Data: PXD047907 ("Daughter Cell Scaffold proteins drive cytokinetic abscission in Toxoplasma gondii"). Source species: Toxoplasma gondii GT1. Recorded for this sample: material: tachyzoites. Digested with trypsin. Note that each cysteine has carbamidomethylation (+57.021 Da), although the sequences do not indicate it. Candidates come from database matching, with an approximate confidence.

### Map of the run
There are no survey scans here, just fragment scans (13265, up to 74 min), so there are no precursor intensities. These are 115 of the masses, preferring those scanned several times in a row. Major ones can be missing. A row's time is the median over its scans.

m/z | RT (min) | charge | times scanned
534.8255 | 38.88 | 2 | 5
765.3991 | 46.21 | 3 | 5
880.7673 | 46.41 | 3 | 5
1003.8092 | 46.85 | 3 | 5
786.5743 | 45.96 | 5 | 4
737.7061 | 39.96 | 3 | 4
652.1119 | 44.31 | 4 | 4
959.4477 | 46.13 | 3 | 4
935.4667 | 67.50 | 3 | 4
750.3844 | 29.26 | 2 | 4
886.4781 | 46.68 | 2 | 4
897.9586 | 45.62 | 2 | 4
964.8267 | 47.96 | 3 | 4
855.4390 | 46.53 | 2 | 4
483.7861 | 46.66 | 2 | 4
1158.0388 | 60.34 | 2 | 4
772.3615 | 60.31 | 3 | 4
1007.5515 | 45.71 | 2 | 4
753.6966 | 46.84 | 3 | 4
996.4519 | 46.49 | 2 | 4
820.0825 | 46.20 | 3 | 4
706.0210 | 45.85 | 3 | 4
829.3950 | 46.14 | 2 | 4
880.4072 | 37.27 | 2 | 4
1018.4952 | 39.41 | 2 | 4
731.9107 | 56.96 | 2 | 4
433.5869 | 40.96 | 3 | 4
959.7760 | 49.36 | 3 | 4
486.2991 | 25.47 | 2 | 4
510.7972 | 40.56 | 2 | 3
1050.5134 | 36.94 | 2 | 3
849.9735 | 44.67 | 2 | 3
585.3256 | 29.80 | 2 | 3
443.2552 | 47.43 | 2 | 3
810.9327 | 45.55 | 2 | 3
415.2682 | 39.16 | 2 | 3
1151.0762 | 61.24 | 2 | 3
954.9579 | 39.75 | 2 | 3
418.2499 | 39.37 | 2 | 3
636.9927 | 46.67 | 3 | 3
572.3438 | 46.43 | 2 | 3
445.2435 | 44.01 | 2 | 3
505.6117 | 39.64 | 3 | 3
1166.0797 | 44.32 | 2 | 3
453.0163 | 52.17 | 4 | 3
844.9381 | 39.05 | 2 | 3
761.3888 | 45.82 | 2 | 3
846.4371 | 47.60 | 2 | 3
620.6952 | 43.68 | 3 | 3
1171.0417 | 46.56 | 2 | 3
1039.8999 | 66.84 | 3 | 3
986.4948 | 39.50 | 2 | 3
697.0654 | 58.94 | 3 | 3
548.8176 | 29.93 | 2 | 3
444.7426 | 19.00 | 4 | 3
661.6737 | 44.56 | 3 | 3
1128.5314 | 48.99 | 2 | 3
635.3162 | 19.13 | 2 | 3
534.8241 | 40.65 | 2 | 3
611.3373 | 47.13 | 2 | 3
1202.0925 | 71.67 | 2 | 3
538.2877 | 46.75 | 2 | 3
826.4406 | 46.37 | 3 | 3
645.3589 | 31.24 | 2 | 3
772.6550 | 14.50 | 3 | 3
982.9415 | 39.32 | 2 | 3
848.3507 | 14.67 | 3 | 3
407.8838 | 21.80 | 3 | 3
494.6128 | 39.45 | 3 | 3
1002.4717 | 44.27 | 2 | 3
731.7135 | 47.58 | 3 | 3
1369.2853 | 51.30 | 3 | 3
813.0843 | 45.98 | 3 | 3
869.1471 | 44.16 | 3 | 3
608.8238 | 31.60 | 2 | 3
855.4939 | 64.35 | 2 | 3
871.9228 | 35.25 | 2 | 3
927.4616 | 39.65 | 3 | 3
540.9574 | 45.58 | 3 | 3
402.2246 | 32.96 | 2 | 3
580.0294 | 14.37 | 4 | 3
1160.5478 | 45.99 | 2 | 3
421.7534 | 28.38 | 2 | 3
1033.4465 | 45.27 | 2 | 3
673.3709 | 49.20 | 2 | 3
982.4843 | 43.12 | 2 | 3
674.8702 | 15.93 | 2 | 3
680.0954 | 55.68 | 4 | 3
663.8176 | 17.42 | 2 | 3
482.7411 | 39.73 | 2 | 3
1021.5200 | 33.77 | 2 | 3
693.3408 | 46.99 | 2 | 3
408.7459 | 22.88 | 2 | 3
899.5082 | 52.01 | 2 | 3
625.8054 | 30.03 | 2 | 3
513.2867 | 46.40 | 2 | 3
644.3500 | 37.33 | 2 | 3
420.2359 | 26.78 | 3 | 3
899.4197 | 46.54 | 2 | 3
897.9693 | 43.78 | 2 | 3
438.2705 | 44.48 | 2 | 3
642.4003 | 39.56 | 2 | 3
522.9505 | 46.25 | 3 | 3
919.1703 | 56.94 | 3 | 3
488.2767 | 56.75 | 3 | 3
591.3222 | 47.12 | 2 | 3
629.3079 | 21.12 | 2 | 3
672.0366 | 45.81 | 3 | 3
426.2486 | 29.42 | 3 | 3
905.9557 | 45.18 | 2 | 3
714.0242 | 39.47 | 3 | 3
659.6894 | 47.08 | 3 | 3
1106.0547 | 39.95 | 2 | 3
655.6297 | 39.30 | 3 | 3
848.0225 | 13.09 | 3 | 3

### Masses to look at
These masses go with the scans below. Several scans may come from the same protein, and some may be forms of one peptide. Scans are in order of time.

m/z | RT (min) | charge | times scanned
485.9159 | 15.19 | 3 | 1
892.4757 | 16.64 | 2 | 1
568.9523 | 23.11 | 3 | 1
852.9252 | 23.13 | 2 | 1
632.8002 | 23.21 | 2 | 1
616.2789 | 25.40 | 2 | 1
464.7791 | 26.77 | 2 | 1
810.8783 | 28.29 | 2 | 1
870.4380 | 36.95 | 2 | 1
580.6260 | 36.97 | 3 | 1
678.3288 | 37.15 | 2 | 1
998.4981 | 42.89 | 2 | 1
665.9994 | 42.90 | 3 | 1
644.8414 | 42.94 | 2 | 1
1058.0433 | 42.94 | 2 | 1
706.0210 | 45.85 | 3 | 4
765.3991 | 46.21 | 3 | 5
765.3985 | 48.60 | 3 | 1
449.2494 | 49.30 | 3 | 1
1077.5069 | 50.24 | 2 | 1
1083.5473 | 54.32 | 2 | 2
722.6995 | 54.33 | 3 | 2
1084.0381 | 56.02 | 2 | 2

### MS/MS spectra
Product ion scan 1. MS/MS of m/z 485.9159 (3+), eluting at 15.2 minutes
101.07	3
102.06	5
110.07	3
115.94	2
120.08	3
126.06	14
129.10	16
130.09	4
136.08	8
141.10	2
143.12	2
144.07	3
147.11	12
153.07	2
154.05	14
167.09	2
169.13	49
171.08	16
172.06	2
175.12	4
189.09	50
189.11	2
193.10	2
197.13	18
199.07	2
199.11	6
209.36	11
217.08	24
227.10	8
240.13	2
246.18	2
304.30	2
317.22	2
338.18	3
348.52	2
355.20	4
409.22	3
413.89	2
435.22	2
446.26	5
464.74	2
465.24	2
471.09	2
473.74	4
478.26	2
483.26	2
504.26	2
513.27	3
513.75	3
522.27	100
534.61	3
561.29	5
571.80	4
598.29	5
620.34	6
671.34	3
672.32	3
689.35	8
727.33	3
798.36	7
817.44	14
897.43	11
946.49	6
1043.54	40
Assignment: SEPVPEKQDEAVK (prob. 0.99)
Ion assignments: 101.07 [immonium Q], 102.06 [immonium E], 129.10 [y1-H2O+], 130.09 [y1-NH3+], 147.11 [y1+], 169.13 [int PV-CO], 189.09 [a2+], 197.13 [int PV], 199.07 [b2-H2O+], 199.11 [int EP-CO], 217.08 [b2+], 227.10 [int EP], 246.18 [y2+], 317.22 [y3+], 355.20 [int PEK], 409.22 [y7++], 413.89 [y11+++], 446.26 [y4+], 464.74 [y8-H2O++], 465.24 [y8-NH3++], 473.74 [y8++], 483.26 [int PEKQ], 513.27 [y9-H2O++], 513.75 [y9-NH3++], 522.27 [y9++], 561.29 [y5+], 571.80 [y10++], 598.29 [int PEKQD], 620.34 [y11++], 671.34 [y6-H2O+], 672.32 [y6-NH3+], 689.35 [y6+], 727.33 [int PEKQDE], 817.44 [y7+], 946.49 [y8+], 1043.54 [y9+]

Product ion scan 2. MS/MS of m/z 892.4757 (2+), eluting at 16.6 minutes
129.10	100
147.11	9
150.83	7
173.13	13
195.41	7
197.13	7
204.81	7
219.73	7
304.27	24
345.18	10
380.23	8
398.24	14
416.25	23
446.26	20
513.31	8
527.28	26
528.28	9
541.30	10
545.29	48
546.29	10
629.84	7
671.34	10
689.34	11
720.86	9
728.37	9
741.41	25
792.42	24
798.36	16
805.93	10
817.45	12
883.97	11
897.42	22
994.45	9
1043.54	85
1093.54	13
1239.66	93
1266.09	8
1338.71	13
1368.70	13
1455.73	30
Compared with scan 1, the neutral mass is about 328.21 Da heavier. Recurring here: that scan's y1+, y4+, y6+, y7+ and y9+. Shifted by that mass: scan 1's b2+ to 545.29 (b5+ here).
Assignment: SLKSEPVPEKQDEAVK (prob. 0.99)
Ion assignments: 129.10 [y1-H2O+], 147.11 [y1+], 173.13 [a2+], 197.13 [int PV], 345.18 [int KSE], 398.24 [b4-H2O+], 416.25 [b4+], 446.26 [y4+], 527.28 [b5-H2O+], 545.29 [b5+], 671.34 [y6-H2O+], 689.34 [y6+], 728.37 [y13++], 741.41 [b7+], 792.42 [y14++], 817.45 [y7+], 1043.54 [y9+], 1239.66 [y11+], 1368.70 [y12+], 1455.73 [y13+]

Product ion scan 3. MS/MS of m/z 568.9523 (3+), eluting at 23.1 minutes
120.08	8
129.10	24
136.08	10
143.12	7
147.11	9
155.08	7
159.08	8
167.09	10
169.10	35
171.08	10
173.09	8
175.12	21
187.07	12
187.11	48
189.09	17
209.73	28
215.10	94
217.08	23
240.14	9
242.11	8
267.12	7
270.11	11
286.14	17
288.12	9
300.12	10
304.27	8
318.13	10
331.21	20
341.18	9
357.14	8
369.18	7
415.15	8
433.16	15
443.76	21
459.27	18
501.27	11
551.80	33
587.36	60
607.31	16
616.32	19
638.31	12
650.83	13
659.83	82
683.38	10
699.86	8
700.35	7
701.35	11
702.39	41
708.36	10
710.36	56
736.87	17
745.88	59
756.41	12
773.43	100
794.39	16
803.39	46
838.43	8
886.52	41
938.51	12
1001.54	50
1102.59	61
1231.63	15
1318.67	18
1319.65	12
Assignment: VDATSETDIADKQGVR (prob. 0.99)
Ion assignments: 155.08 [int AT-H2O], 159.08 [int DA-CO], 171.08 [int TS-H2O], 173.09 [int AT], 175.12 [y1+], 187.07 [int DA], 187.11 [a2+], 189.09 [int TS], 215.10 [b2+], 217.08 [int SE], 270.11 [int DAT-H2O], 286.14 [b3+], 288.12 [int DAT], 300.12 [int TSE-H2O], 318.13 [int TSE], 331.21 [y3+], 369.18 [b4-H2O+], 433.16 [int SETD], 443.76 [y8++], 459.27 [y4+], 501.27 [y9++], 551.80 [y10++], 587.36 [y5+], 607.31 [y11-H2O++], 616.32 [y11++], 650.83 [y12-H2O++], 659.83 [y12++], 701.35 [y13-H2O++], 702.39 [y6+], 710.36 [y13++], 736.87 [y14-H2O++], 745.88 [y14++], 773.43 [y7+], 794.39 [y15-H2O++], 803.39 [y15++], 886.52 [y8+], 1001.54 [y9+], 1102.59 [y10+], 1231.63 [y11+], 1318.67 [y12+]

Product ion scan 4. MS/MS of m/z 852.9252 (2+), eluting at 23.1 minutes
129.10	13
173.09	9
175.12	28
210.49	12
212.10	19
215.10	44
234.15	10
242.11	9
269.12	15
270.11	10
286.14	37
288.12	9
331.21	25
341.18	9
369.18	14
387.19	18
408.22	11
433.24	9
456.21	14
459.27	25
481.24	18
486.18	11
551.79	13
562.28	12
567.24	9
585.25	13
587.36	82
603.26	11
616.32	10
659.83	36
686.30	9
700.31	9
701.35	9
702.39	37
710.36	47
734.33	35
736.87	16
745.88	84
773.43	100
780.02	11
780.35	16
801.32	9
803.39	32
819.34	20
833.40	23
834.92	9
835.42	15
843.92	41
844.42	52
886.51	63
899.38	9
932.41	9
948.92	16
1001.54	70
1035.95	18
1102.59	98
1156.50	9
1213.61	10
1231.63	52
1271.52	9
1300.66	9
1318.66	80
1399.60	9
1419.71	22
Same neutral mass as scan 3, in a different charge state and at about the same time. Shared peaks include scan 3's y10++, y11+, y11++, y12+, y12++, y13++, y14++ and y15++.
Assignment: VDATSETDIADKQGVR (prob. 0.99)
Ion assignments: 173.09 [int AT], 175.12 [y1+], 215.10 [b2+], 286.14 [b3+], 331.21 [y3+], 369.18 [b4-H2O+], 387.19 [b4+], 456.21 [b5-H2O+], 459.27 [y4+], 551.79 [y10++], 585.25 [b6-H2O+], 587.36 [y5+], 603.26 [b6+], 616.32 [y11++], 659.83 [y12++], 686.30 [b7-H2O+], 701.35 [y13-H2O++], 702.39 [y6+], 710.36 [y13++], 736.87 [y14-H2O++], 745.88 [y14++], 773.43 [y7+], 801.32 [b8-H2O+], 803.39 [y15++], 819.34 [b8+], 843.92 [precursor-H2O++], 844.42 [precursor-NH3++], 886.51 [y8+], 1001.54 [y9+], 1102.59 [y10+], 1213.61 [y11-H2O+], 1231.63 [y11+], 1300.66 [y12-H2O+], 1318.66 [y12+], 1419.71 [y13+]

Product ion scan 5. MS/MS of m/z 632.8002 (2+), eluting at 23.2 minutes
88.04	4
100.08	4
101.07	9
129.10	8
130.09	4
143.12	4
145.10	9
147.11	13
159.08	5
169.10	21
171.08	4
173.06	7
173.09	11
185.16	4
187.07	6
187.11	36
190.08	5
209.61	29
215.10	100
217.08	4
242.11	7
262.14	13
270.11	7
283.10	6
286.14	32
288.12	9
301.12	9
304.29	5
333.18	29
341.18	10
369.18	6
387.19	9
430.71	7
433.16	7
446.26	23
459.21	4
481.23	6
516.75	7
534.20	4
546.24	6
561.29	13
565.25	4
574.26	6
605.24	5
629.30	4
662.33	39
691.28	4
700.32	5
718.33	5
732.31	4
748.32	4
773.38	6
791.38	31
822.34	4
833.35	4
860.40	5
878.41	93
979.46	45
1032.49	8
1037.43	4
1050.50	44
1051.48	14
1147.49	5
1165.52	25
Compared with scan 3, this peptide measures about 440.25 Da lighter. The peaks in common include that scan's b2+ and b3+. Shifted by that mass: that scan's y5+ to 147.11 (y1+ here), y6+ to 262.14 (y2+ here), y7+ to 333.18 (y3+ here), y8+ to 446.26 (y4+ here), y9+ to 561.29 (y5+ here).
Assignment: VDATSETDIADK (prob. 0.99)
Ion assignments: 88.04 [immonium D], 129.10 [y1-H2O+], 130.09 [y1-NH3+], 145.10 [int AT-CO], 147.11 [y1+], 159.08 [int DA-CO], 173.09 [int AT], 187.07 [int DA], 187.11 [a2+], 215.10 [b2+], 217.08 [int SE], 262.14 [y2+], 270.11 [int DAT-H2O], 286.14 [b3+], 288.12 [int DAT], 333.18 [y3+], 369.18 [b4-H2O+], 387.19 [b4+], 430.71 [y8-H2O++], 433.16 [int SETD], 446.26 [y4+], 481.23 [y9-H2O++], 516.75 [y10-H2O++], 561.29 [y5+], 574.26 [y11-H2O++], 662.33 [y6+], 773.38 [y7-H2O+], 791.38 [y7+], 860.40 [y8-H2O+], 878.41 [y8+], 979.46 [y9+], 1032.49 [y10-H2O+], 1050.50 [y10+], 1165.52 [y11+]

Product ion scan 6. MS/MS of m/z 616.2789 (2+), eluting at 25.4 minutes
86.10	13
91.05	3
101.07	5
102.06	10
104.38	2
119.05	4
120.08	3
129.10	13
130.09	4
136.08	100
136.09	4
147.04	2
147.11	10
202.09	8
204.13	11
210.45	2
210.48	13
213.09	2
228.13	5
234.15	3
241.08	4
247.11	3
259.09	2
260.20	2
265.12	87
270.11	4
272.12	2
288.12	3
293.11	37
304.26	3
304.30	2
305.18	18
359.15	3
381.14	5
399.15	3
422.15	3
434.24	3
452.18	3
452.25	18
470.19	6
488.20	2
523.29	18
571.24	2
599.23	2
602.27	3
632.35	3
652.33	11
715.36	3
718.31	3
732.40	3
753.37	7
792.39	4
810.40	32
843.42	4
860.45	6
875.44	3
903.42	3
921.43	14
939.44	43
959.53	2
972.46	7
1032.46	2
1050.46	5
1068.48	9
Assignment: YEEGTEAFTGK (prob. 0.99)
Ion assignments: 102.06 [immonium E], 120.08 [immonium F], 129.10 [y1-H2O+], 130.09 [y1-NH3+], 136.08 [immonium Y], 147.11 [y1+], 204.13 [y2+], 241.08 [int EE-H2O], 259.09 [int EE], 265.12 [a2+], 270.11 [int EGT-H2O], 288.12 [int EGT], 293.11 [b2+], 305.18 [y3+], 359.15 [int GTEA], 422.15 [b3+], 434.24 [y4-H2O+], 452.25 [y4+], 523.29 [y5+], 652.33 [y6+], 753.37 [y7+], 792.39 [y8-H2O+], 810.40 [y8+], 921.43 [y9-H2O+], 939.44 [y9+], 1050.46 [y10-H2O+], 1068.48 [y10+]

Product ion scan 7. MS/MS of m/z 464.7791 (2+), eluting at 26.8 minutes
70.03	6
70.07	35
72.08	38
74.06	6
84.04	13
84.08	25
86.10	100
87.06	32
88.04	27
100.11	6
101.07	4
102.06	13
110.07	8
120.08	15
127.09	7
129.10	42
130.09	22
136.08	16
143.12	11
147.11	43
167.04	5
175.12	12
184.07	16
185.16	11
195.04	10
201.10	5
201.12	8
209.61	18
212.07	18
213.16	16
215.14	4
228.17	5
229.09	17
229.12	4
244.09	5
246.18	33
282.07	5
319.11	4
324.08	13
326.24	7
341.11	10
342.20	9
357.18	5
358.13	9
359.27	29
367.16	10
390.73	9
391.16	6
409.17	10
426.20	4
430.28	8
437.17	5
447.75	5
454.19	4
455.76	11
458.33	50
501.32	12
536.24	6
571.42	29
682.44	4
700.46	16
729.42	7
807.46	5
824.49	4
Assignment: NNEIVLVK (prob. 0.99)
Ion assignments: 72.08 [immonium V], 84.04 [immonium E-H2O], 84.08 [immonium K-NH3], 86.10 [immonium L/I], 87.06 [a1+], 102.06 [immonium E], 129.10 [y1-H2O+], 130.09 [y1-NH3+], 147.11 [y1+], 185.16 [int IV-CO], 201.10 [a2+], 212.07 [b2-NH3+], 213.16 [int IV], 228.17 [y2-H2O+], 229.09 [b2+], 244.09 [int NE], 246.18 [y2+], 326.24 [int IVL], 341.11 [b3-NH3+], 342.20 [int EIV], 357.18 [int NEI], 358.13 [b3+], 359.27 [y3+], 454.19 [b4-NH3+], 458.33 [y4+], 571.42 [y5+], 682.44 [y6-H2O+], 700.46 [y6+]

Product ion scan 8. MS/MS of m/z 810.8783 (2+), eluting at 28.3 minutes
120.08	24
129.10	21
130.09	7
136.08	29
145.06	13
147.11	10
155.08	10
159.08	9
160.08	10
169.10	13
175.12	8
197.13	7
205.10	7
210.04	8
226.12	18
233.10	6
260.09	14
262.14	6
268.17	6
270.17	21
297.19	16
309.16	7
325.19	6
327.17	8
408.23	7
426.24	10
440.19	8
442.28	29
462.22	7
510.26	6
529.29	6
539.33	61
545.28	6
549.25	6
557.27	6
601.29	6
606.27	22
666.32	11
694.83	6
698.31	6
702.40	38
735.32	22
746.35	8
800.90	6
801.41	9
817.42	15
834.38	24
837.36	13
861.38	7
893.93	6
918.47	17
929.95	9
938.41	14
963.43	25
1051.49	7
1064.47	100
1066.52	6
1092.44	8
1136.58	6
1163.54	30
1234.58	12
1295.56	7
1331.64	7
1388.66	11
Assignment: MTGPAVTEVEGSAEDK (prob. 0.99)
Ion assignments: 129.10 [y1-H2O+], 130.09 [y1-NH3+], 147.11 [y1+], 205.10 [a2+], 226.12 [int GPA], 233.10 [b2+], 262.14 [y2+], 268.17 [int PAV], 325.19 [int GPAV], 327.17 [int TGPA], 440.19 [b5-H2O+], 462.22 [y4+], 549.25 [y5+], 557.27 [b6+], 606.27 [y6+], 666.32 [y13++], 694.83 [y14++], 735.32 [y7+], 834.38 [y8+], 963.43 [y9+], 1064.47 [y10+], 1163.54 [y11+], 1234.58 [y12+], 1331.64 [y13+], 1388.66 [y14+]

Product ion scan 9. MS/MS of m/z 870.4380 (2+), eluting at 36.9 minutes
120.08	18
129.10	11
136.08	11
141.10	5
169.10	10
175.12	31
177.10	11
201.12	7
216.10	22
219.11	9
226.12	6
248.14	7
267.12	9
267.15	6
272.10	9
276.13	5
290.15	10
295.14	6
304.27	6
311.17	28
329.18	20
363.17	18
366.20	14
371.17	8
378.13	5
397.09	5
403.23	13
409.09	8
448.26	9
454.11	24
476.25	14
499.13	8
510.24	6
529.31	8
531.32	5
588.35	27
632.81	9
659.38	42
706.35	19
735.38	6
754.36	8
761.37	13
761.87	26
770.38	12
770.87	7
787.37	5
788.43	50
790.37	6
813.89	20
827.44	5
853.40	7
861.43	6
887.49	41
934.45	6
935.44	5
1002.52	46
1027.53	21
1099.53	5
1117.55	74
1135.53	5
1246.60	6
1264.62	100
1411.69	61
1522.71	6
Assignment: ISQFFDDVEAGKIDR (prob. 0.99)
Ion assignments: 120.08 [immonium F], 175.12 [y1+], 201.12 [b2+], 216.10 [int SQ], 248.14 [int QF-CO], 267.15 [int FF-CO], 276.13 [int QF], 290.15 [y2+], 295.14 [int FF], 311.17 [b3-H2O+], 329.18 [b3+], 363.17 [int SQF], 378.13 [int FDD], 403.23 [y3+], 476.25 [b4+], 510.24 [int SQFF], 531.32 [y4+], 588.35 [y5+], 632.81 [y11++], 659.38 [y6+], 706.35 [y12++], 761.37 [y13-H2O++], 761.87 [y13-NH3++], 770.38 [y13++], 788.43 [y7+], 813.89 [y14++], 861.43 [precursor-H2O++], 887.49 [y8+], 1002.52 [y9+], 1099.53 [y10-H2O+], 1117.55 [y10+], 1246.60 [y11-H2O+], 1264.62 [y11+], 1411.69 [y12+], 1522.71 [y13-NH3+]

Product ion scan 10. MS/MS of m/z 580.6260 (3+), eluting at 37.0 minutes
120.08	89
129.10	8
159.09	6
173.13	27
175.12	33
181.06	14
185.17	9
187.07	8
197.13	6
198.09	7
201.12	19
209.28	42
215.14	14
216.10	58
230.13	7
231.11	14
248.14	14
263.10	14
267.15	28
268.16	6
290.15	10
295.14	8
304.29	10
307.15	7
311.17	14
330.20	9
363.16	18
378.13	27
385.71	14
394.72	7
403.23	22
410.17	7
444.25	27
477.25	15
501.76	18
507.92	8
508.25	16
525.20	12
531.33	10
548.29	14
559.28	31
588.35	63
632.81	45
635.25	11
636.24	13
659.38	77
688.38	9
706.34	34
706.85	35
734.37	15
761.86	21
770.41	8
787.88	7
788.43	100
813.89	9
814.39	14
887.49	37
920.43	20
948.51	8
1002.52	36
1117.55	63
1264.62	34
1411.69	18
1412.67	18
Same neutral mass as scan 9, in a different charge state and at about the same time. Recurring here: that scan's y8+, y9+, y10+, y11+, y11++, y12+, y12++ and y14++.
Assignment: ISQFFDDVEAGKIDR (prob. 0.99)
Ion assignments: 120.08 [immonium F], 173.13 [a2+], 175.12 [y1+], 198.09 [int SQ-H2O], 201.12 [b2+], 216.10 [int SQ], 263.10 [int FD], 267.15 [int FF-CO], 290.15 [y2+], 295.14 [int FF], 311.17 [b3-H2O+], 330.20 [y6++], 363.16 [int SQF], 378.13 [int FDD], 385.71 [y7-H2O++], 394.72 [y7++], 403.23 [y3+], 410.17 [int FFD], 444.25 [y8++], 501.76 [y9++], 525.20 [int FFDD], 531.33 [y4+], 559.28 [y10++], 588.35 [y5+], 632.81 [y11++], 659.38 [y6+], 706.34 [y12++], 706.85 [y12++ iso1], 761.86 [y13-NH3++], 770.41 [y7-H2O+], 788.43 [y7+], 813.89 [y14++], 814.39 [y14++ iso1], 887.49 [y8+], 1002.52 [y9+], 1117.55 [y10+], 1264.62 [y11+], 1411.69 [y12+]

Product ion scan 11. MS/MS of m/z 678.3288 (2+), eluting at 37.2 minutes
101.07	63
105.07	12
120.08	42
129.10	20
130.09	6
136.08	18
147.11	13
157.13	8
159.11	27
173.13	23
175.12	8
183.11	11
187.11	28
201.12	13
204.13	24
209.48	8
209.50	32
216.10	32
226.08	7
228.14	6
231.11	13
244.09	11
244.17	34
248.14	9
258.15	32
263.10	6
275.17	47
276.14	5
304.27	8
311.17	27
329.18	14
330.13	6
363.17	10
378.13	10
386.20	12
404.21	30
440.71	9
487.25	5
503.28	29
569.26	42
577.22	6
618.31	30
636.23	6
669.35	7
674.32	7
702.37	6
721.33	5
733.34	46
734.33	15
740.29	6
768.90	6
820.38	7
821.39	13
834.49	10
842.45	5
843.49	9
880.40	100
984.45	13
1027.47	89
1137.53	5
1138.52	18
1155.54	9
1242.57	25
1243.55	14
Against scan 10, this peptide measures about 384.21 Da lighter. Shared peaks include that scan's b2+. Shifted by that mass: that scan's y4+ to 147.11 (y1+ here), y5+ to 204.13 (y2+ here), y6+ to 275.17 (y3+ here), y7+ to 404.21 (y4+ here), y8+ to 503.28 (y5+ here).
Assignment: ISQFFDDVEAGK (prob. 0.99)
Ion assignments: 101.07 [immonium Q], 120.08 [immonium F], 129.10 [y1-H2O+], 130.09 [y1-NH3+], 147.11 [y1+], 173.13 [a2+], 183.11 [b2-H2O+], 187.11 [y2-NH3+], 201.12 [b2+], 204.13 [y2+], 216.10 [int SQ], 248.14 [int QF-CO], 258.15 [y3-NH3+], 263.10 [int FD], 275.17 [y3+], 276.14 [int QF], 311.17 [b3-H2O+], 329.18 [b3+], 330.13 [int DDV], 363.17 [int SQF], 378.13 [int FDD], 386.20 [y4-H2O+], 404.21 [y4+], 440.71 [y8++], 503.28 [y5+], 569.26 [y10-H2O++], 618.31 [y6+], 733.34 [y7+], 880.40 [y8+], 1027.47 [y9+], 1137.53 [y10-H2O+], 1155.54 [y10+], 1242.57 [y11+]

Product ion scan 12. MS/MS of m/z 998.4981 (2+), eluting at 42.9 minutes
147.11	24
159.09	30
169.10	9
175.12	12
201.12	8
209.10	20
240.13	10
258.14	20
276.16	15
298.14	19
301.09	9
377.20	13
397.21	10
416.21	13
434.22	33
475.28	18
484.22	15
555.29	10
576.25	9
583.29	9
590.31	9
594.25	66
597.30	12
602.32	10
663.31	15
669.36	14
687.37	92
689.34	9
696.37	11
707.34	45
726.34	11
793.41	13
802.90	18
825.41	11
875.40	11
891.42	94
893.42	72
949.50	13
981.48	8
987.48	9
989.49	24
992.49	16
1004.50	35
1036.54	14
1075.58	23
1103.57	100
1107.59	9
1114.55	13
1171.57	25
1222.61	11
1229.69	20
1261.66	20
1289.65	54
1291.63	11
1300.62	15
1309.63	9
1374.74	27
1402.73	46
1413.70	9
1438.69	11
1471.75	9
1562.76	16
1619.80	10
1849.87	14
Assignment: YIDRDLDLVWLCGTEK (prob. 0.99)
Ion assignments: 147.11 [y1+], 159.09 [immonium W], 258.14 [y2-H2O+], 276.16 [y2+], 377.20 [y3+], 416.21 [y4-H2O+], 434.22 [y4+], 576.25 [y5-H2O+], 594.25 [y5+], 663.31 [b5+], 707.34 [y6+], 802.90 [y13++], 875.40 [y7-H2O+], 891.42 [b7+], 893.42 [y7+], 987.48 [b8-NH3+], 989.49 [precursor-H2O++], 992.49 [y8+], 1004.50 [b8+], 1075.58 [a9+], 1103.57 [b9+], 1261.66 [a10+], 1289.65 [b10+], 1374.74 [a11+], 1402.73 [b11+], 1562.76 [b12+], 1619.80 [b13+], 1849.87 [b15+]

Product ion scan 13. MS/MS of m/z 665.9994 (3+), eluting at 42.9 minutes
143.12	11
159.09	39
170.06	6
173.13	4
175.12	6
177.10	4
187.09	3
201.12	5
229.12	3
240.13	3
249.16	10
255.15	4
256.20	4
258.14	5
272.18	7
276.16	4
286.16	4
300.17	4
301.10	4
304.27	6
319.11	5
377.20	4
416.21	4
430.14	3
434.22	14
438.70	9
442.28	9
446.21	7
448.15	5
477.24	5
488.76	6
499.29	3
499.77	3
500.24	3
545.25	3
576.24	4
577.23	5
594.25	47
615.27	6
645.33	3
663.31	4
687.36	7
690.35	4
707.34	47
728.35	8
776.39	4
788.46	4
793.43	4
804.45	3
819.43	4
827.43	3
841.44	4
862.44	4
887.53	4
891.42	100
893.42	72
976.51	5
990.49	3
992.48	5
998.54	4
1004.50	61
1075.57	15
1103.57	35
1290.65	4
Same neutral mass as scan 12, in a different charge state and at about the same time. Recurring here: scan 12's b9+, y2+, y3+, y4+, y5+, y6+, y7+ and y8+.
Assignment: YIDRDLDLVWLCGTEK (prob. 0.99)
Ion assignments: 159.09 [immonium W], 201.12 [int ID-CO], 229.12 [int ID], 249.16 [a2+], 258.14 [y2-H2O+], 272.18 [int WL-CO], 276.16 [y2+], 286.16 [int VW], 300.17 [int WL], 301.10 [int CGT-H2O], 319.11 [int CGT], 377.20 [y3+], 416.21 [y4-H2O+], 434.22 [y4+], 438.70 [y7-NH3++], 446.21 [b7++], 448.15 [int CGTE], 500.24 [int IDRD], 576.24 [y5-H2O+], 577.23 [y5-NH3+], 594.25 [y5+], 645.33 [b10++], 663.31 [b5+], 707.34 [y6+], 776.39 [b6+], 891.42 [b7+], 893.42 [y7+], 976.51 [a8+], 992.48 [y8+], 1004.50 [b8+], 1075.57 [a9+], 1103.57 [b9+]

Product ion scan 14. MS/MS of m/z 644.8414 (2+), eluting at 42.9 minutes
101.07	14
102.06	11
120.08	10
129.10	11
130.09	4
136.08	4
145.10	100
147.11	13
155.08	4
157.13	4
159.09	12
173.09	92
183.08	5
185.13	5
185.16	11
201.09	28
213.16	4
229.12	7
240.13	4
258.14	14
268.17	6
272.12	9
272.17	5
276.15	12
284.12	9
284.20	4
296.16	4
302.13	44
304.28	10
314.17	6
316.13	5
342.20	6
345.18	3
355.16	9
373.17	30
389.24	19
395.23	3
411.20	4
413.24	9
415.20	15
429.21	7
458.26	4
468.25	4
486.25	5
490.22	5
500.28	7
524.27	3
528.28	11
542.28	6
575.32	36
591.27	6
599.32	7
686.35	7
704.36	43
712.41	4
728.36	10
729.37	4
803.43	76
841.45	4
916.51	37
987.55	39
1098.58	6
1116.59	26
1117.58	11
Assignment: TAEAIVEWIEK (prob. 0.99)
Ion assignments: 102.06 [immonium E], 129.10 [y1-H2O+], 130.09 [y1-NH3+], 145.10 [a2+], 147.11 [y1+], 155.08 [b2-H2O+], 157.13 [int AI-CO], 159.09 [immonium W], 173.09 [b2+], 183.08 [int AE-H2O], 185.13 [int AI], 185.16 [int IV-CO], 201.09 [int AE], 213.16 [int IV], 229.12 [int VE], 258.14 [y2-H2O+], 272.12 [int AEA], 276.15 [y2+], 284.12 [b3-H2O+], 284.20 [int AIV], 296.16 [int EAI-H2O], 302.13 [b3+], 314.17 [int EAI], 316.13 [int EW], 342.20 [int IVE], 345.18 [a4+], 355.16 [b4-H2O+], 373.17 [b4+], 389.24 [y3+], 411.20 [int EWI-H2O], 413.24 [int EAIV], 415.20 [int VEW], 429.21 [int EWI], 468.25 [b5-H2O+], 528.28 [int IVEW], 575.32 [y4+], 686.35 [y5-H2O+], 704.36 [y5+], 803.43 [y6+], 916.51 [y7+], 987.55 [y8+], 1098.58 [y9-H2O+], 1116.59 [y9+]

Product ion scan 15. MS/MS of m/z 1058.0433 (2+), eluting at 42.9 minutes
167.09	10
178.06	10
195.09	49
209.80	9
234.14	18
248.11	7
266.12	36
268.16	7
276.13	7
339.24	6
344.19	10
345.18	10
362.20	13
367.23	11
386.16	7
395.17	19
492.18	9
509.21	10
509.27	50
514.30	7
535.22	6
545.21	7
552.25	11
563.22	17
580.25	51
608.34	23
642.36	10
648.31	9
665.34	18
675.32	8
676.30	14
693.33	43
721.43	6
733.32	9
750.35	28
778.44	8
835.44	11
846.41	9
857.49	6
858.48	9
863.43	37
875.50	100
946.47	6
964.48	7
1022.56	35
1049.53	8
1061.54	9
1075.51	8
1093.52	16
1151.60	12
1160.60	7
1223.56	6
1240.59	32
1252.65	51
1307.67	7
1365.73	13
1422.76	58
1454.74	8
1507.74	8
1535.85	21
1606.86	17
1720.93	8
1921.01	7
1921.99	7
Assignment: GHAENALGITEFPGLVFQSK (prob. 0.99)
Ion assignments: 167.09 [a2+], 195.09 [b2+], 234.14 [y2+], 248.11 [b3-H2O+], 266.12 [b3+], 268.16 [int PGL], 276.13 [int FQ], 344.19 [y3-H2O+], 345.18 [y3-NH3+], 362.20 [y3+], 367.23 [int PGLV], 386.16 [int AENA], 395.17 [b4+], 492.18 [b5-NH3+], 509.21 [b5+], 509.27 [y4+], 514.30 [int PGLVF], 552.25 [a6+], 563.22 [b6-NH3+], 580.25 [b6+], 608.34 [y5+], 642.36 [int PGLVFQ], 665.34 [a7+], 675.32 [b7-H2O+], 676.30 [b7-NH3+], 693.33 [b7+], 721.43 [y6+], 733.32 [b8-NH3+], 750.35 [b8+], 778.44 [y7+], 835.44 [a9+], 846.41 [b9-NH3+], 857.49 [y8-H2O+], 863.43 [b9+], 875.50 [y8+], 946.47 [b10-H2O+], 964.48 [b10+], 1022.56 [y9+], 1049.53 [precursor-NH3++], 1075.51 [b11-H2O+], 1093.52 [b11+], 1151.60 [y10+], 1223.56 [b12-NH3+], 1240.59 [b12+], 1252.65 [y11+], 1365.73 [y12+], 1422.76 [y13+], 1507.74 [b15+], 1535.85 [y14+], 1720.93 [y16+], 1921.01 [y18+]

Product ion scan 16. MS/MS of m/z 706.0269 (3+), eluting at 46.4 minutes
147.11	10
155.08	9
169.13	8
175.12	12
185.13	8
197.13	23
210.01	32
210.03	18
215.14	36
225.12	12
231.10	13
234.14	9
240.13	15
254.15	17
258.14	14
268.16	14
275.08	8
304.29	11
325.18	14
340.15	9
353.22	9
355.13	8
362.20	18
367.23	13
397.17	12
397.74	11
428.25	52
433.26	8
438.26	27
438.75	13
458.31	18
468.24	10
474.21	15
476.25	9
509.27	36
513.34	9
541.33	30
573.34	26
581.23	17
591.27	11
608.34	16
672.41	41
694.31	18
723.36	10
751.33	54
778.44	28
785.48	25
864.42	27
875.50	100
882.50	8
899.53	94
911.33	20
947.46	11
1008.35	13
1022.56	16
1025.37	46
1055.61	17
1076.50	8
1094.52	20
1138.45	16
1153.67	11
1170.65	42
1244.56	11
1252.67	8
Compared with scan 15, this peptide measures about 0.99 Da heavier. Shared peaks include that scan's y2+, y3+, y4+, y5+, y7+, y8+, y9+ and y11+. Moved by the same mass: that scan's b6+ to 581.23, b7+ to 694.31, b8+ to 751.33, b9+ to 864.42, b11+ to 1094.52.
Assignment: GHAEN(+0.98)ALGITEFPGLVFQSK (prob. 0.90)
Ion assignments: 147.11 [y1+], 234.14 [y2+], 268.16 [int PGL], 362.20 [y3+], 367.23 [int PGLV], 438.26 [y8++], 509.27 [y4+], 581.23 [b6+], 608.34 [y5+], 694.31 [b7+], 751.33 [b8+], 778.44 [y7+], 864.42 [b9+], 875.50 [y8+], 947.46 [b10-H2O+], 1022.56 [y9+], 1076.50 [b11-H2O+], 1094.52 [b11+], 1252.67 [y11+]

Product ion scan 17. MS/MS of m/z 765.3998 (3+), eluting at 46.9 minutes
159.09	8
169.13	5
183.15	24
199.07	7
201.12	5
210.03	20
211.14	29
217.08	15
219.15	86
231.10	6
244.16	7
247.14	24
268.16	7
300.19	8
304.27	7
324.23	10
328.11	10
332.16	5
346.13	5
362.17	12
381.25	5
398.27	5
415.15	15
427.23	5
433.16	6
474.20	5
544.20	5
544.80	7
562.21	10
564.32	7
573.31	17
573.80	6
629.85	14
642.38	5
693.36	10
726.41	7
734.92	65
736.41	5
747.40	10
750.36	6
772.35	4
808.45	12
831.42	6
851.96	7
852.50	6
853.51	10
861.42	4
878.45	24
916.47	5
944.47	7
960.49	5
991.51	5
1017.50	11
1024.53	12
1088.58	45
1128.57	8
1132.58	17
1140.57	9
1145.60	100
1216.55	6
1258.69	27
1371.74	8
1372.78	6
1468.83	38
Assignment: FVDTESFPLLGPINAENFRK (prob. 0.99)
Ion assignments: 183.15 [int PL-CO], 199.07 [int DT-H2O], 211.14 [int PL], 217.08 [int DT], 219.15 [a2+], 231.10 [int TE], 247.14 [b2+], 268.16 [int LGP], 324.23 [int PLL], 332.16 [int SFP], 362.17 [b3+], 381.25 [int PLLG], 433.16 [int DTES], 544.80 [y9++], 564.32 [y4+], 573.31 [y10++], 629.85 [y11++], 693.36 [y5+], 726.41 [y13-NH3++], 734.92 [y13++], 808.45 [y14++], 851.96 [y15++], 861.42 [y7-NH3+], 878.45 [y7+], 916.47 [y16++], 991.51 [y8+], 1024.53 [y18++], 1088.58 [y9+], 1128.57 [y10-NH3+], 1145.60 [y10+], 1258.69 [y11+], 1468.83 [y13+]

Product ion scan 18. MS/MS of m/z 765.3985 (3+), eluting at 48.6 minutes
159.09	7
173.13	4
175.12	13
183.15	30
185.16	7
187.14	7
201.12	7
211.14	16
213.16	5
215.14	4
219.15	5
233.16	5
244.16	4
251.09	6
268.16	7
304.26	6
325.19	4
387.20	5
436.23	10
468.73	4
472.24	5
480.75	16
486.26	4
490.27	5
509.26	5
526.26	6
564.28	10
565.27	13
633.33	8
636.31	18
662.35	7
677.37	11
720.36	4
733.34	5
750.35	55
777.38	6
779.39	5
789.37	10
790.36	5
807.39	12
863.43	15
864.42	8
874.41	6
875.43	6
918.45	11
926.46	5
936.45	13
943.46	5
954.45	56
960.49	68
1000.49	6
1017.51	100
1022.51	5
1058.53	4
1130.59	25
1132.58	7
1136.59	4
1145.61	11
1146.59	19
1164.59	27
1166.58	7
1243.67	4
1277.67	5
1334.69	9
Assignment: KFVDTESFPLLGPINAENFR (prob. 0.99)
Ion assignments: 175.12 [y1+], 183.15 [int PL-CO], 211.14 [int PL], 268.16 [int LGP], 325.19 [int PIN], 436.23 [y3+], 468.73 [b8-H2O++], 472.24 [y8-NH3++], 480.75 [y8++], 490.27 [b4+], 509.26 [y9++], 526.26 [b9++], 565.27 [y4+], 636.31 [y5+], 662.35 [y12-NH3++], 720.36 [b6+], 750.35 [y6+], 779.39 [a7+], 789.37 [b7-H2O+], 790.36 [b7-NH3+], 807.39 [b7+], 863.43 [y7+], 926.46 [a8+], 936.45 [b8-H2O+], 943.46 [y8-NH3+], 954.45 [b8+], 960.49 [y8+], 1017.51 [y9+], 1130.59 [y10+], 1136.59 [a10+], 1146.59 [b10-H2O+], 1164.59 [b10+], 1243.67 [y11+], 1277.67 [b11+], 1334.69 [b12+]

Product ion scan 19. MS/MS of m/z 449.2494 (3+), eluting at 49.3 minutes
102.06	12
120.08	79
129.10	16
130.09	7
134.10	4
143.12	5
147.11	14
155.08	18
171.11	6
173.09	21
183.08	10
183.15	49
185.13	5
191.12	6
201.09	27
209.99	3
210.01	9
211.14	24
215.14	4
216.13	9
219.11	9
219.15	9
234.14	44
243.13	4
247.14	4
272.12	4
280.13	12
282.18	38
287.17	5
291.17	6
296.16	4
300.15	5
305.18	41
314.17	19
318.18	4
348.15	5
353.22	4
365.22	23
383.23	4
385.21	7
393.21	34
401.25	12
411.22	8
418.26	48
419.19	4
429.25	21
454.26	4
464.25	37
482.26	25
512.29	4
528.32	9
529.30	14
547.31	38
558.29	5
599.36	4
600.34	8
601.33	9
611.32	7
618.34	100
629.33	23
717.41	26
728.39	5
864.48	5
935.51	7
Assignment: EAPIAFVAELASK (prob. 0.99)
Ion assignments: 102.06 [a1+], 120.08 [immonium F], 129.10 [y1-H2O+], 130.09 [y1-NH3+], 143.12 [int VA-CO], 147.11 [y1+], 171.11 [int VA], 173.09 [a2+], 183.08 [b2-H2O+], 183.15 [int PI-CO], 185.13 [int IA], 191.12 [int AF-CO], 201.09 [b2+], 211.14 [int PI], 215.14 [int EL-CO], 216.13 [y2-H2O+], 219.11 [int AF], 219.15 [int FV-CO], 234.14 [y2+], 243.13 [int EL], 247.14 [int FV], 280.13 [b3-H2O+], 282.18 [int API], 287.17 [y3-H2O+], 296.16 [int AEL-H2O], 300.15 [int VAE], 305.18 [y3+], 314.17 [int AEL], 318.18 [int AFV], 353.22 [int APIA], 383.23 [a4+], 385.21 [int AELA], 393.21 [b4-H2O+], 411.22 [b4+], 418.26 [y4+], 429.25 [int PIAF], 454.26 [a5+], 464.25 [b5-H2O+], 482.26 [b5+], 528.32 [int PIAFV], 529.30 [y5-H2O+], 547.31 [y5+], 600.34 [y6-H2O+], 601.33 [a6+], 611.32 [b6-H2O+], 618.34 [y6+], 629.33 [b6+], 717.41 [y7+], 728.39 [b7+], 864.48 [y8+], 935.51 [y9+]

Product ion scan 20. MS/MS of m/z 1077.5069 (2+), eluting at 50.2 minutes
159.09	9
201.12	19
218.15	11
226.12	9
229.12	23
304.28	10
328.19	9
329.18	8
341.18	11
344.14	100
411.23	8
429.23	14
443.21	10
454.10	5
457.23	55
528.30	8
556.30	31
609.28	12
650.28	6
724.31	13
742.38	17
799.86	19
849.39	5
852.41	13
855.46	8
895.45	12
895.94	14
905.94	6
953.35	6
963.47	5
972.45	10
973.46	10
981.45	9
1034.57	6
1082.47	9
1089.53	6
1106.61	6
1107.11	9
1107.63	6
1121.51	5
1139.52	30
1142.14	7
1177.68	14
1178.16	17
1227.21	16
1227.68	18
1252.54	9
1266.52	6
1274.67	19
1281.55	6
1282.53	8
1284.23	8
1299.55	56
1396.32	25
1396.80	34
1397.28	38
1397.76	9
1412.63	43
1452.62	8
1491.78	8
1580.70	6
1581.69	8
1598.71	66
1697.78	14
Assignment: DLDLVWLCGTEKDFDEAK (prob. 0.99)
Ion assignments: 159.09 [immonium W], 201.12 [a2+], 218.15 [y2+], 229.12 [b2+], 328.19 [int DLV], 329.18 [y3-H2O+], 344.14 [b3+], 429.23 [a4+], 457.23 [b4+], 528.30 [a5+], 556.30 [b5+], 609.28 [y5+], 650.28 [y11++], 724.31 [y6+], 742.38 [b6+], 799.86 [y13++], 849.39 [y14++], 852.41 [y7+], 855.46 [b7+], 905.94 [y15++], 981.45 [y8+], 1121.51 [y10-H2O+], 1139.52 [y10+], 1281.55 [y11-H2O+], 1282.53 [y11-NH3+], 1299.55 [y11+], 1412.63 [y12+], 1580.70 [y13-H2O+], 1581.69 [y13-NH3+], 1598.71 [y13+], 1697.78 [y14+]

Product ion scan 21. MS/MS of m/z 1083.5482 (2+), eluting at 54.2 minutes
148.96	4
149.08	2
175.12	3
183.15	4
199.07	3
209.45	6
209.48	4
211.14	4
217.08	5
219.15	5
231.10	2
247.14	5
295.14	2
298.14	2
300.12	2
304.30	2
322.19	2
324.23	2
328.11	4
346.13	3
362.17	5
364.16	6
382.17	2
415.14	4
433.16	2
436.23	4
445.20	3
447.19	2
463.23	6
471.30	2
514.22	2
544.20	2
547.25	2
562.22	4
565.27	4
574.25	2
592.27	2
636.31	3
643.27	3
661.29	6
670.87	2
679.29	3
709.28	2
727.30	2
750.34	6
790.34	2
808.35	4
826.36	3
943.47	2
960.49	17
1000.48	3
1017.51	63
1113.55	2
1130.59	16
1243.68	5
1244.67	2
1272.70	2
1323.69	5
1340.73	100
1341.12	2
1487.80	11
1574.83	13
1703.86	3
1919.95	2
Against scan 18, this peptide measures about 128.09 Da lighter. Recurring here: that scan's y3+, y4+, y5+, y6+, y8+, y9+, y10+ and y11+. Moved by the same mass: scan 18's b4+ to 362.17 (b3+ here), b6+ to 592.27 (b5+ here), b7+ to 679.29 (b6+ here), b8+ to 826.36 (b7+ here).
Assignment: FVDTESFPLLGPINAENFR (prob. 0.99)
Ion assignments: 175.12 [y1+], 183.15 [int PL-CO], 199.07 [int DT-H2O], 211.14 [int PL], 217.08 [int DT], 219.15 [a2+], 231.10 [int TE], 247.14 [b2+], 322.19 [y2+], 324.23 [int PLL], 362.17 [b3+], 433.16 [int DTES], 436.23 [y3+], 445.20 [b4-H2O+], 463.23 [b4+], 471.30 [int FPLL], 547.25 [y4-H2O+], 565.27 [y4+], 574.25 [b5-H2O+], 592.27 [b5+], 636.31 [y5+], 661.29 [b6-H2O+], 670.87 [y12++], 679.29 [b6+], 750.34 [y6+], 808.35 [b7-H2O+], 826.36 [b7+], 943.47 [y8-NH3+], 960.49 [y8+], 1000.48 [y9-NH3+], 1017.51 [y9+], 1113.55 [y10-NH3+], 1130.59 [y10+], 1243.68 [y11+], 1323.69 [y12-NH3+], 1340.73 [y12+], 1487.80 [y13+], 1574.83 [y14+], 1703.86 [y15+], 1919.95 [y17+]

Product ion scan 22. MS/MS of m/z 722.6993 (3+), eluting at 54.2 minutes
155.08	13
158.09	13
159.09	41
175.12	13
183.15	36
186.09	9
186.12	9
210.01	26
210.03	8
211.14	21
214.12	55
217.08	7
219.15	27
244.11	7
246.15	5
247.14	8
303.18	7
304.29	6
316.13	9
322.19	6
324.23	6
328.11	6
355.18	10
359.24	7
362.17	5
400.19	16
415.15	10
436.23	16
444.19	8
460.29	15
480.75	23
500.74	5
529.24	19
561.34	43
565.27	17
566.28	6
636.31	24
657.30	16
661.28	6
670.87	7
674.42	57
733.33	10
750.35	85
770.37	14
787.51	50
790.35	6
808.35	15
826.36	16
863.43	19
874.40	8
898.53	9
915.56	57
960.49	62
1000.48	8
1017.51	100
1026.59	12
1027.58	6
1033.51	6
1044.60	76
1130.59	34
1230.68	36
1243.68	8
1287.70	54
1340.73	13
Same neutral mass as scan 21, at another charge and at about the same time. Shared peaks include that scan's y5+, y6+, y8+, y9+, y10+, y11+, y12+ and y12++.
Assignment: FVDTESFPLLGPINAENFR (prob. 0.99)
Ion assignments: 158.09 [y1-NH3+], 175.12 [y1+], 219.15 [a2+], 247.14 [b2+], 322.19 [y2+], 324.23 [int PLL], 362.17 [b3+], 436.23 [y3+], 480.75 [y8++], 500.74 [y9-NH3++], 565.27 [y4+], 636.31 [y5+], 661.28 [b6-H2O+], 670.87 [y12++], 733.33 [y6-NH3+], 750.35 [y6+], 808.35 [b7-H2O+], 826.36 [b7+], 863.43 [y7+], 960.49 [y8+], 1000.48 [y9-NH3+], 1017.51 [y9+], 1130.59 [y10+], 1243.68 [y11+], 1340.73 [y12+]

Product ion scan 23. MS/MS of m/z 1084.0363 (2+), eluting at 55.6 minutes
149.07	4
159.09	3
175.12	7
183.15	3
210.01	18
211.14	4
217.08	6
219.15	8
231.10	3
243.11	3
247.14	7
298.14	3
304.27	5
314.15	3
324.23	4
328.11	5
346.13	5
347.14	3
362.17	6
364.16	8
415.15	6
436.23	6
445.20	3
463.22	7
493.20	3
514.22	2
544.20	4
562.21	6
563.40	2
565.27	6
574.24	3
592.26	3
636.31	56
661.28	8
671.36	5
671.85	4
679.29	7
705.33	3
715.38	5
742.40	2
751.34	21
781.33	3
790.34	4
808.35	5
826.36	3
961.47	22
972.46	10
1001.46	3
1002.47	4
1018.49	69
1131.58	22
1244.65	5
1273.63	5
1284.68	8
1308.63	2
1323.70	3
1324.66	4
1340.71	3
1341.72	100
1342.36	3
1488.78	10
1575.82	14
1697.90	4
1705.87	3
Against scan 21, this peptide measures about 0.98 Da heavier. The peaks in common include that scan's b4+, b5+, b6+, b7+, y1+, y3+, y4+ and y5+. Shifted by that mass: that scan's y6+ to 751.34, y8+ to 961.47, y9+ to 1018.49, y10+ to 1131.58, y11+ to 1244.65.
Assignment: FVDTESFPLLGPIN(+0.98)AENFR (prob. 0.99)
Ion assignments: 175.12 [y1+], 183.15 [int PL-CO], 211.14 [int PL], 217.08 [int DT], 219.15 [a2+], 231.10 [int TE], 247.14 [b2+], 324.23 [int PLL], 362.17 [b3+], 436.23 [y3+], 463.22 [b4+], 565.27 [y4+], 592.26 [b5+], 636.31 [y5+], 661.28 [b6-H2O+], 671.36 [y12++], 679.29 [b6+], 751.34 [y6+], 808.35 [b7-H2O+], 826.36 [b7+], 961.47 [y8+], 1001.46 [y9-NH3+], 1002.47 [y9-NH3+ iso1], 1018.49 [y9+], 1131.58 [y10+], 1244.65 [y11+], 1323.70 [y12-H2O+], 1341.72 [y12+], 1488.78 [y13+], 1575.82 [y14+]

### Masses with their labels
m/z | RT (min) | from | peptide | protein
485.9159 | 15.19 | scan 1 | SEPVPEKQDEAVK | Protein disulfide-isomerase (A0A125YQI9)
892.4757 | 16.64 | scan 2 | SLKSEPVPEKQDEAVK | Protein disulfide-isomerase (A0A125YQI9)
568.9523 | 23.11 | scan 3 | VDATSETDIADKQGVR | Protein disulfide-isomerase (A0A125YQI9)
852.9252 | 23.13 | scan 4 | VDATSETDIADKQGVR | Protein disulfide-isomerase (A0A125YQI9)
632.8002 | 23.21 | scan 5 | VDATSETDIADK | Protein disulfide-isomerase (A0A125YQI9)
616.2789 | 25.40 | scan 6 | YEEGTEAFTGK | Protein disulfide-isomerase (A0A125YQI9)
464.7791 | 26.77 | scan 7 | NNEIVLVK | Protein disulfide-isomerase (A0A125YQI9)
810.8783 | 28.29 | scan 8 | MTGPAVTEVEGSAEDK | Protein disulfide-isomerase (A0A125YQI9)
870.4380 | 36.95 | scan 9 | ISQFFDDVEAGKIDR | Protein disulfide-isomerase (A0A125YQI9)
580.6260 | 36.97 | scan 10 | ISQFFDDVEAGKIDR | Protein disulfide-isomerase (A0A125YQI9)
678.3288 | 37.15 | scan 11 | ISQFFDDVEAGK | Protein disulfide-isomerase (A0A125YQI9)
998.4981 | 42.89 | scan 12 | YIDRDLDLVWLCGTEK | Protein disulfide-isomerase (A0A125YQI9)
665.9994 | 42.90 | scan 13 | YIDRDLDLVWLCGTEK | Protein disulfide-isomerase (A0A125YQI9)
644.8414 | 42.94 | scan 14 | TAEAIVEWIEK | Protein disulfide-isomerase (A0A125YQI9)
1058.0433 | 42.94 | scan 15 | GHAENALGITEFPGLVFQSK | Protein disulfide-isomerase (A0A125YQI9)
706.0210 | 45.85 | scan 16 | GHAEN(+0.98)ALGITEFPGLVFQSK | Protein disulfide-isomerase (A0A125YQI9)
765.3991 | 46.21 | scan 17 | FVDTESFPLLGPINAENFRK | Protein disulfide-isomerase (A0A125YQI9)
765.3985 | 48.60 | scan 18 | KFVDTESFPLLGPINAENFR | Protein disulfide-isomerase (A0A125YQI9)
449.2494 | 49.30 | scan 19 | EAPIAFVAELASK | Protein disulfide-isomerase (A0A125YQI9)
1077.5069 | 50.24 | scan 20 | DLDLVWLCGTEKDFDEAK | Protein disulfide-isomerase (A0A125YQI9)
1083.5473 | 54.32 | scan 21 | FVDTESFPLLGPINAENFR | Protein disulfide-isomerase (A0A125YQI9)
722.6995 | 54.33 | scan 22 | FVDTESFPLLGPINAENFR | Protein disulfide-isomerase (A0A125YQI9)
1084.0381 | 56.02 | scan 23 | FVDTESFPLLGPIN(+0.98)AENFR | Protein disulfide-isomerase (A0A125YQI9)

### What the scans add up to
- Scans 1, 2, 3, 4, 5, 6, 7, 8, 9, 10, 11, 12, 13, 14, 15, 16, 17, 18, 19, 20, 21, 22 and 23: 17 peptides of Protein disulfide-isomerase (TGGT1_211680, A0A125YQI9). These scans cover residues 43-50, 85-100, 121-147, 151-163, 200-210, 217-259, 285-304 and 323-353 of its 471 residues.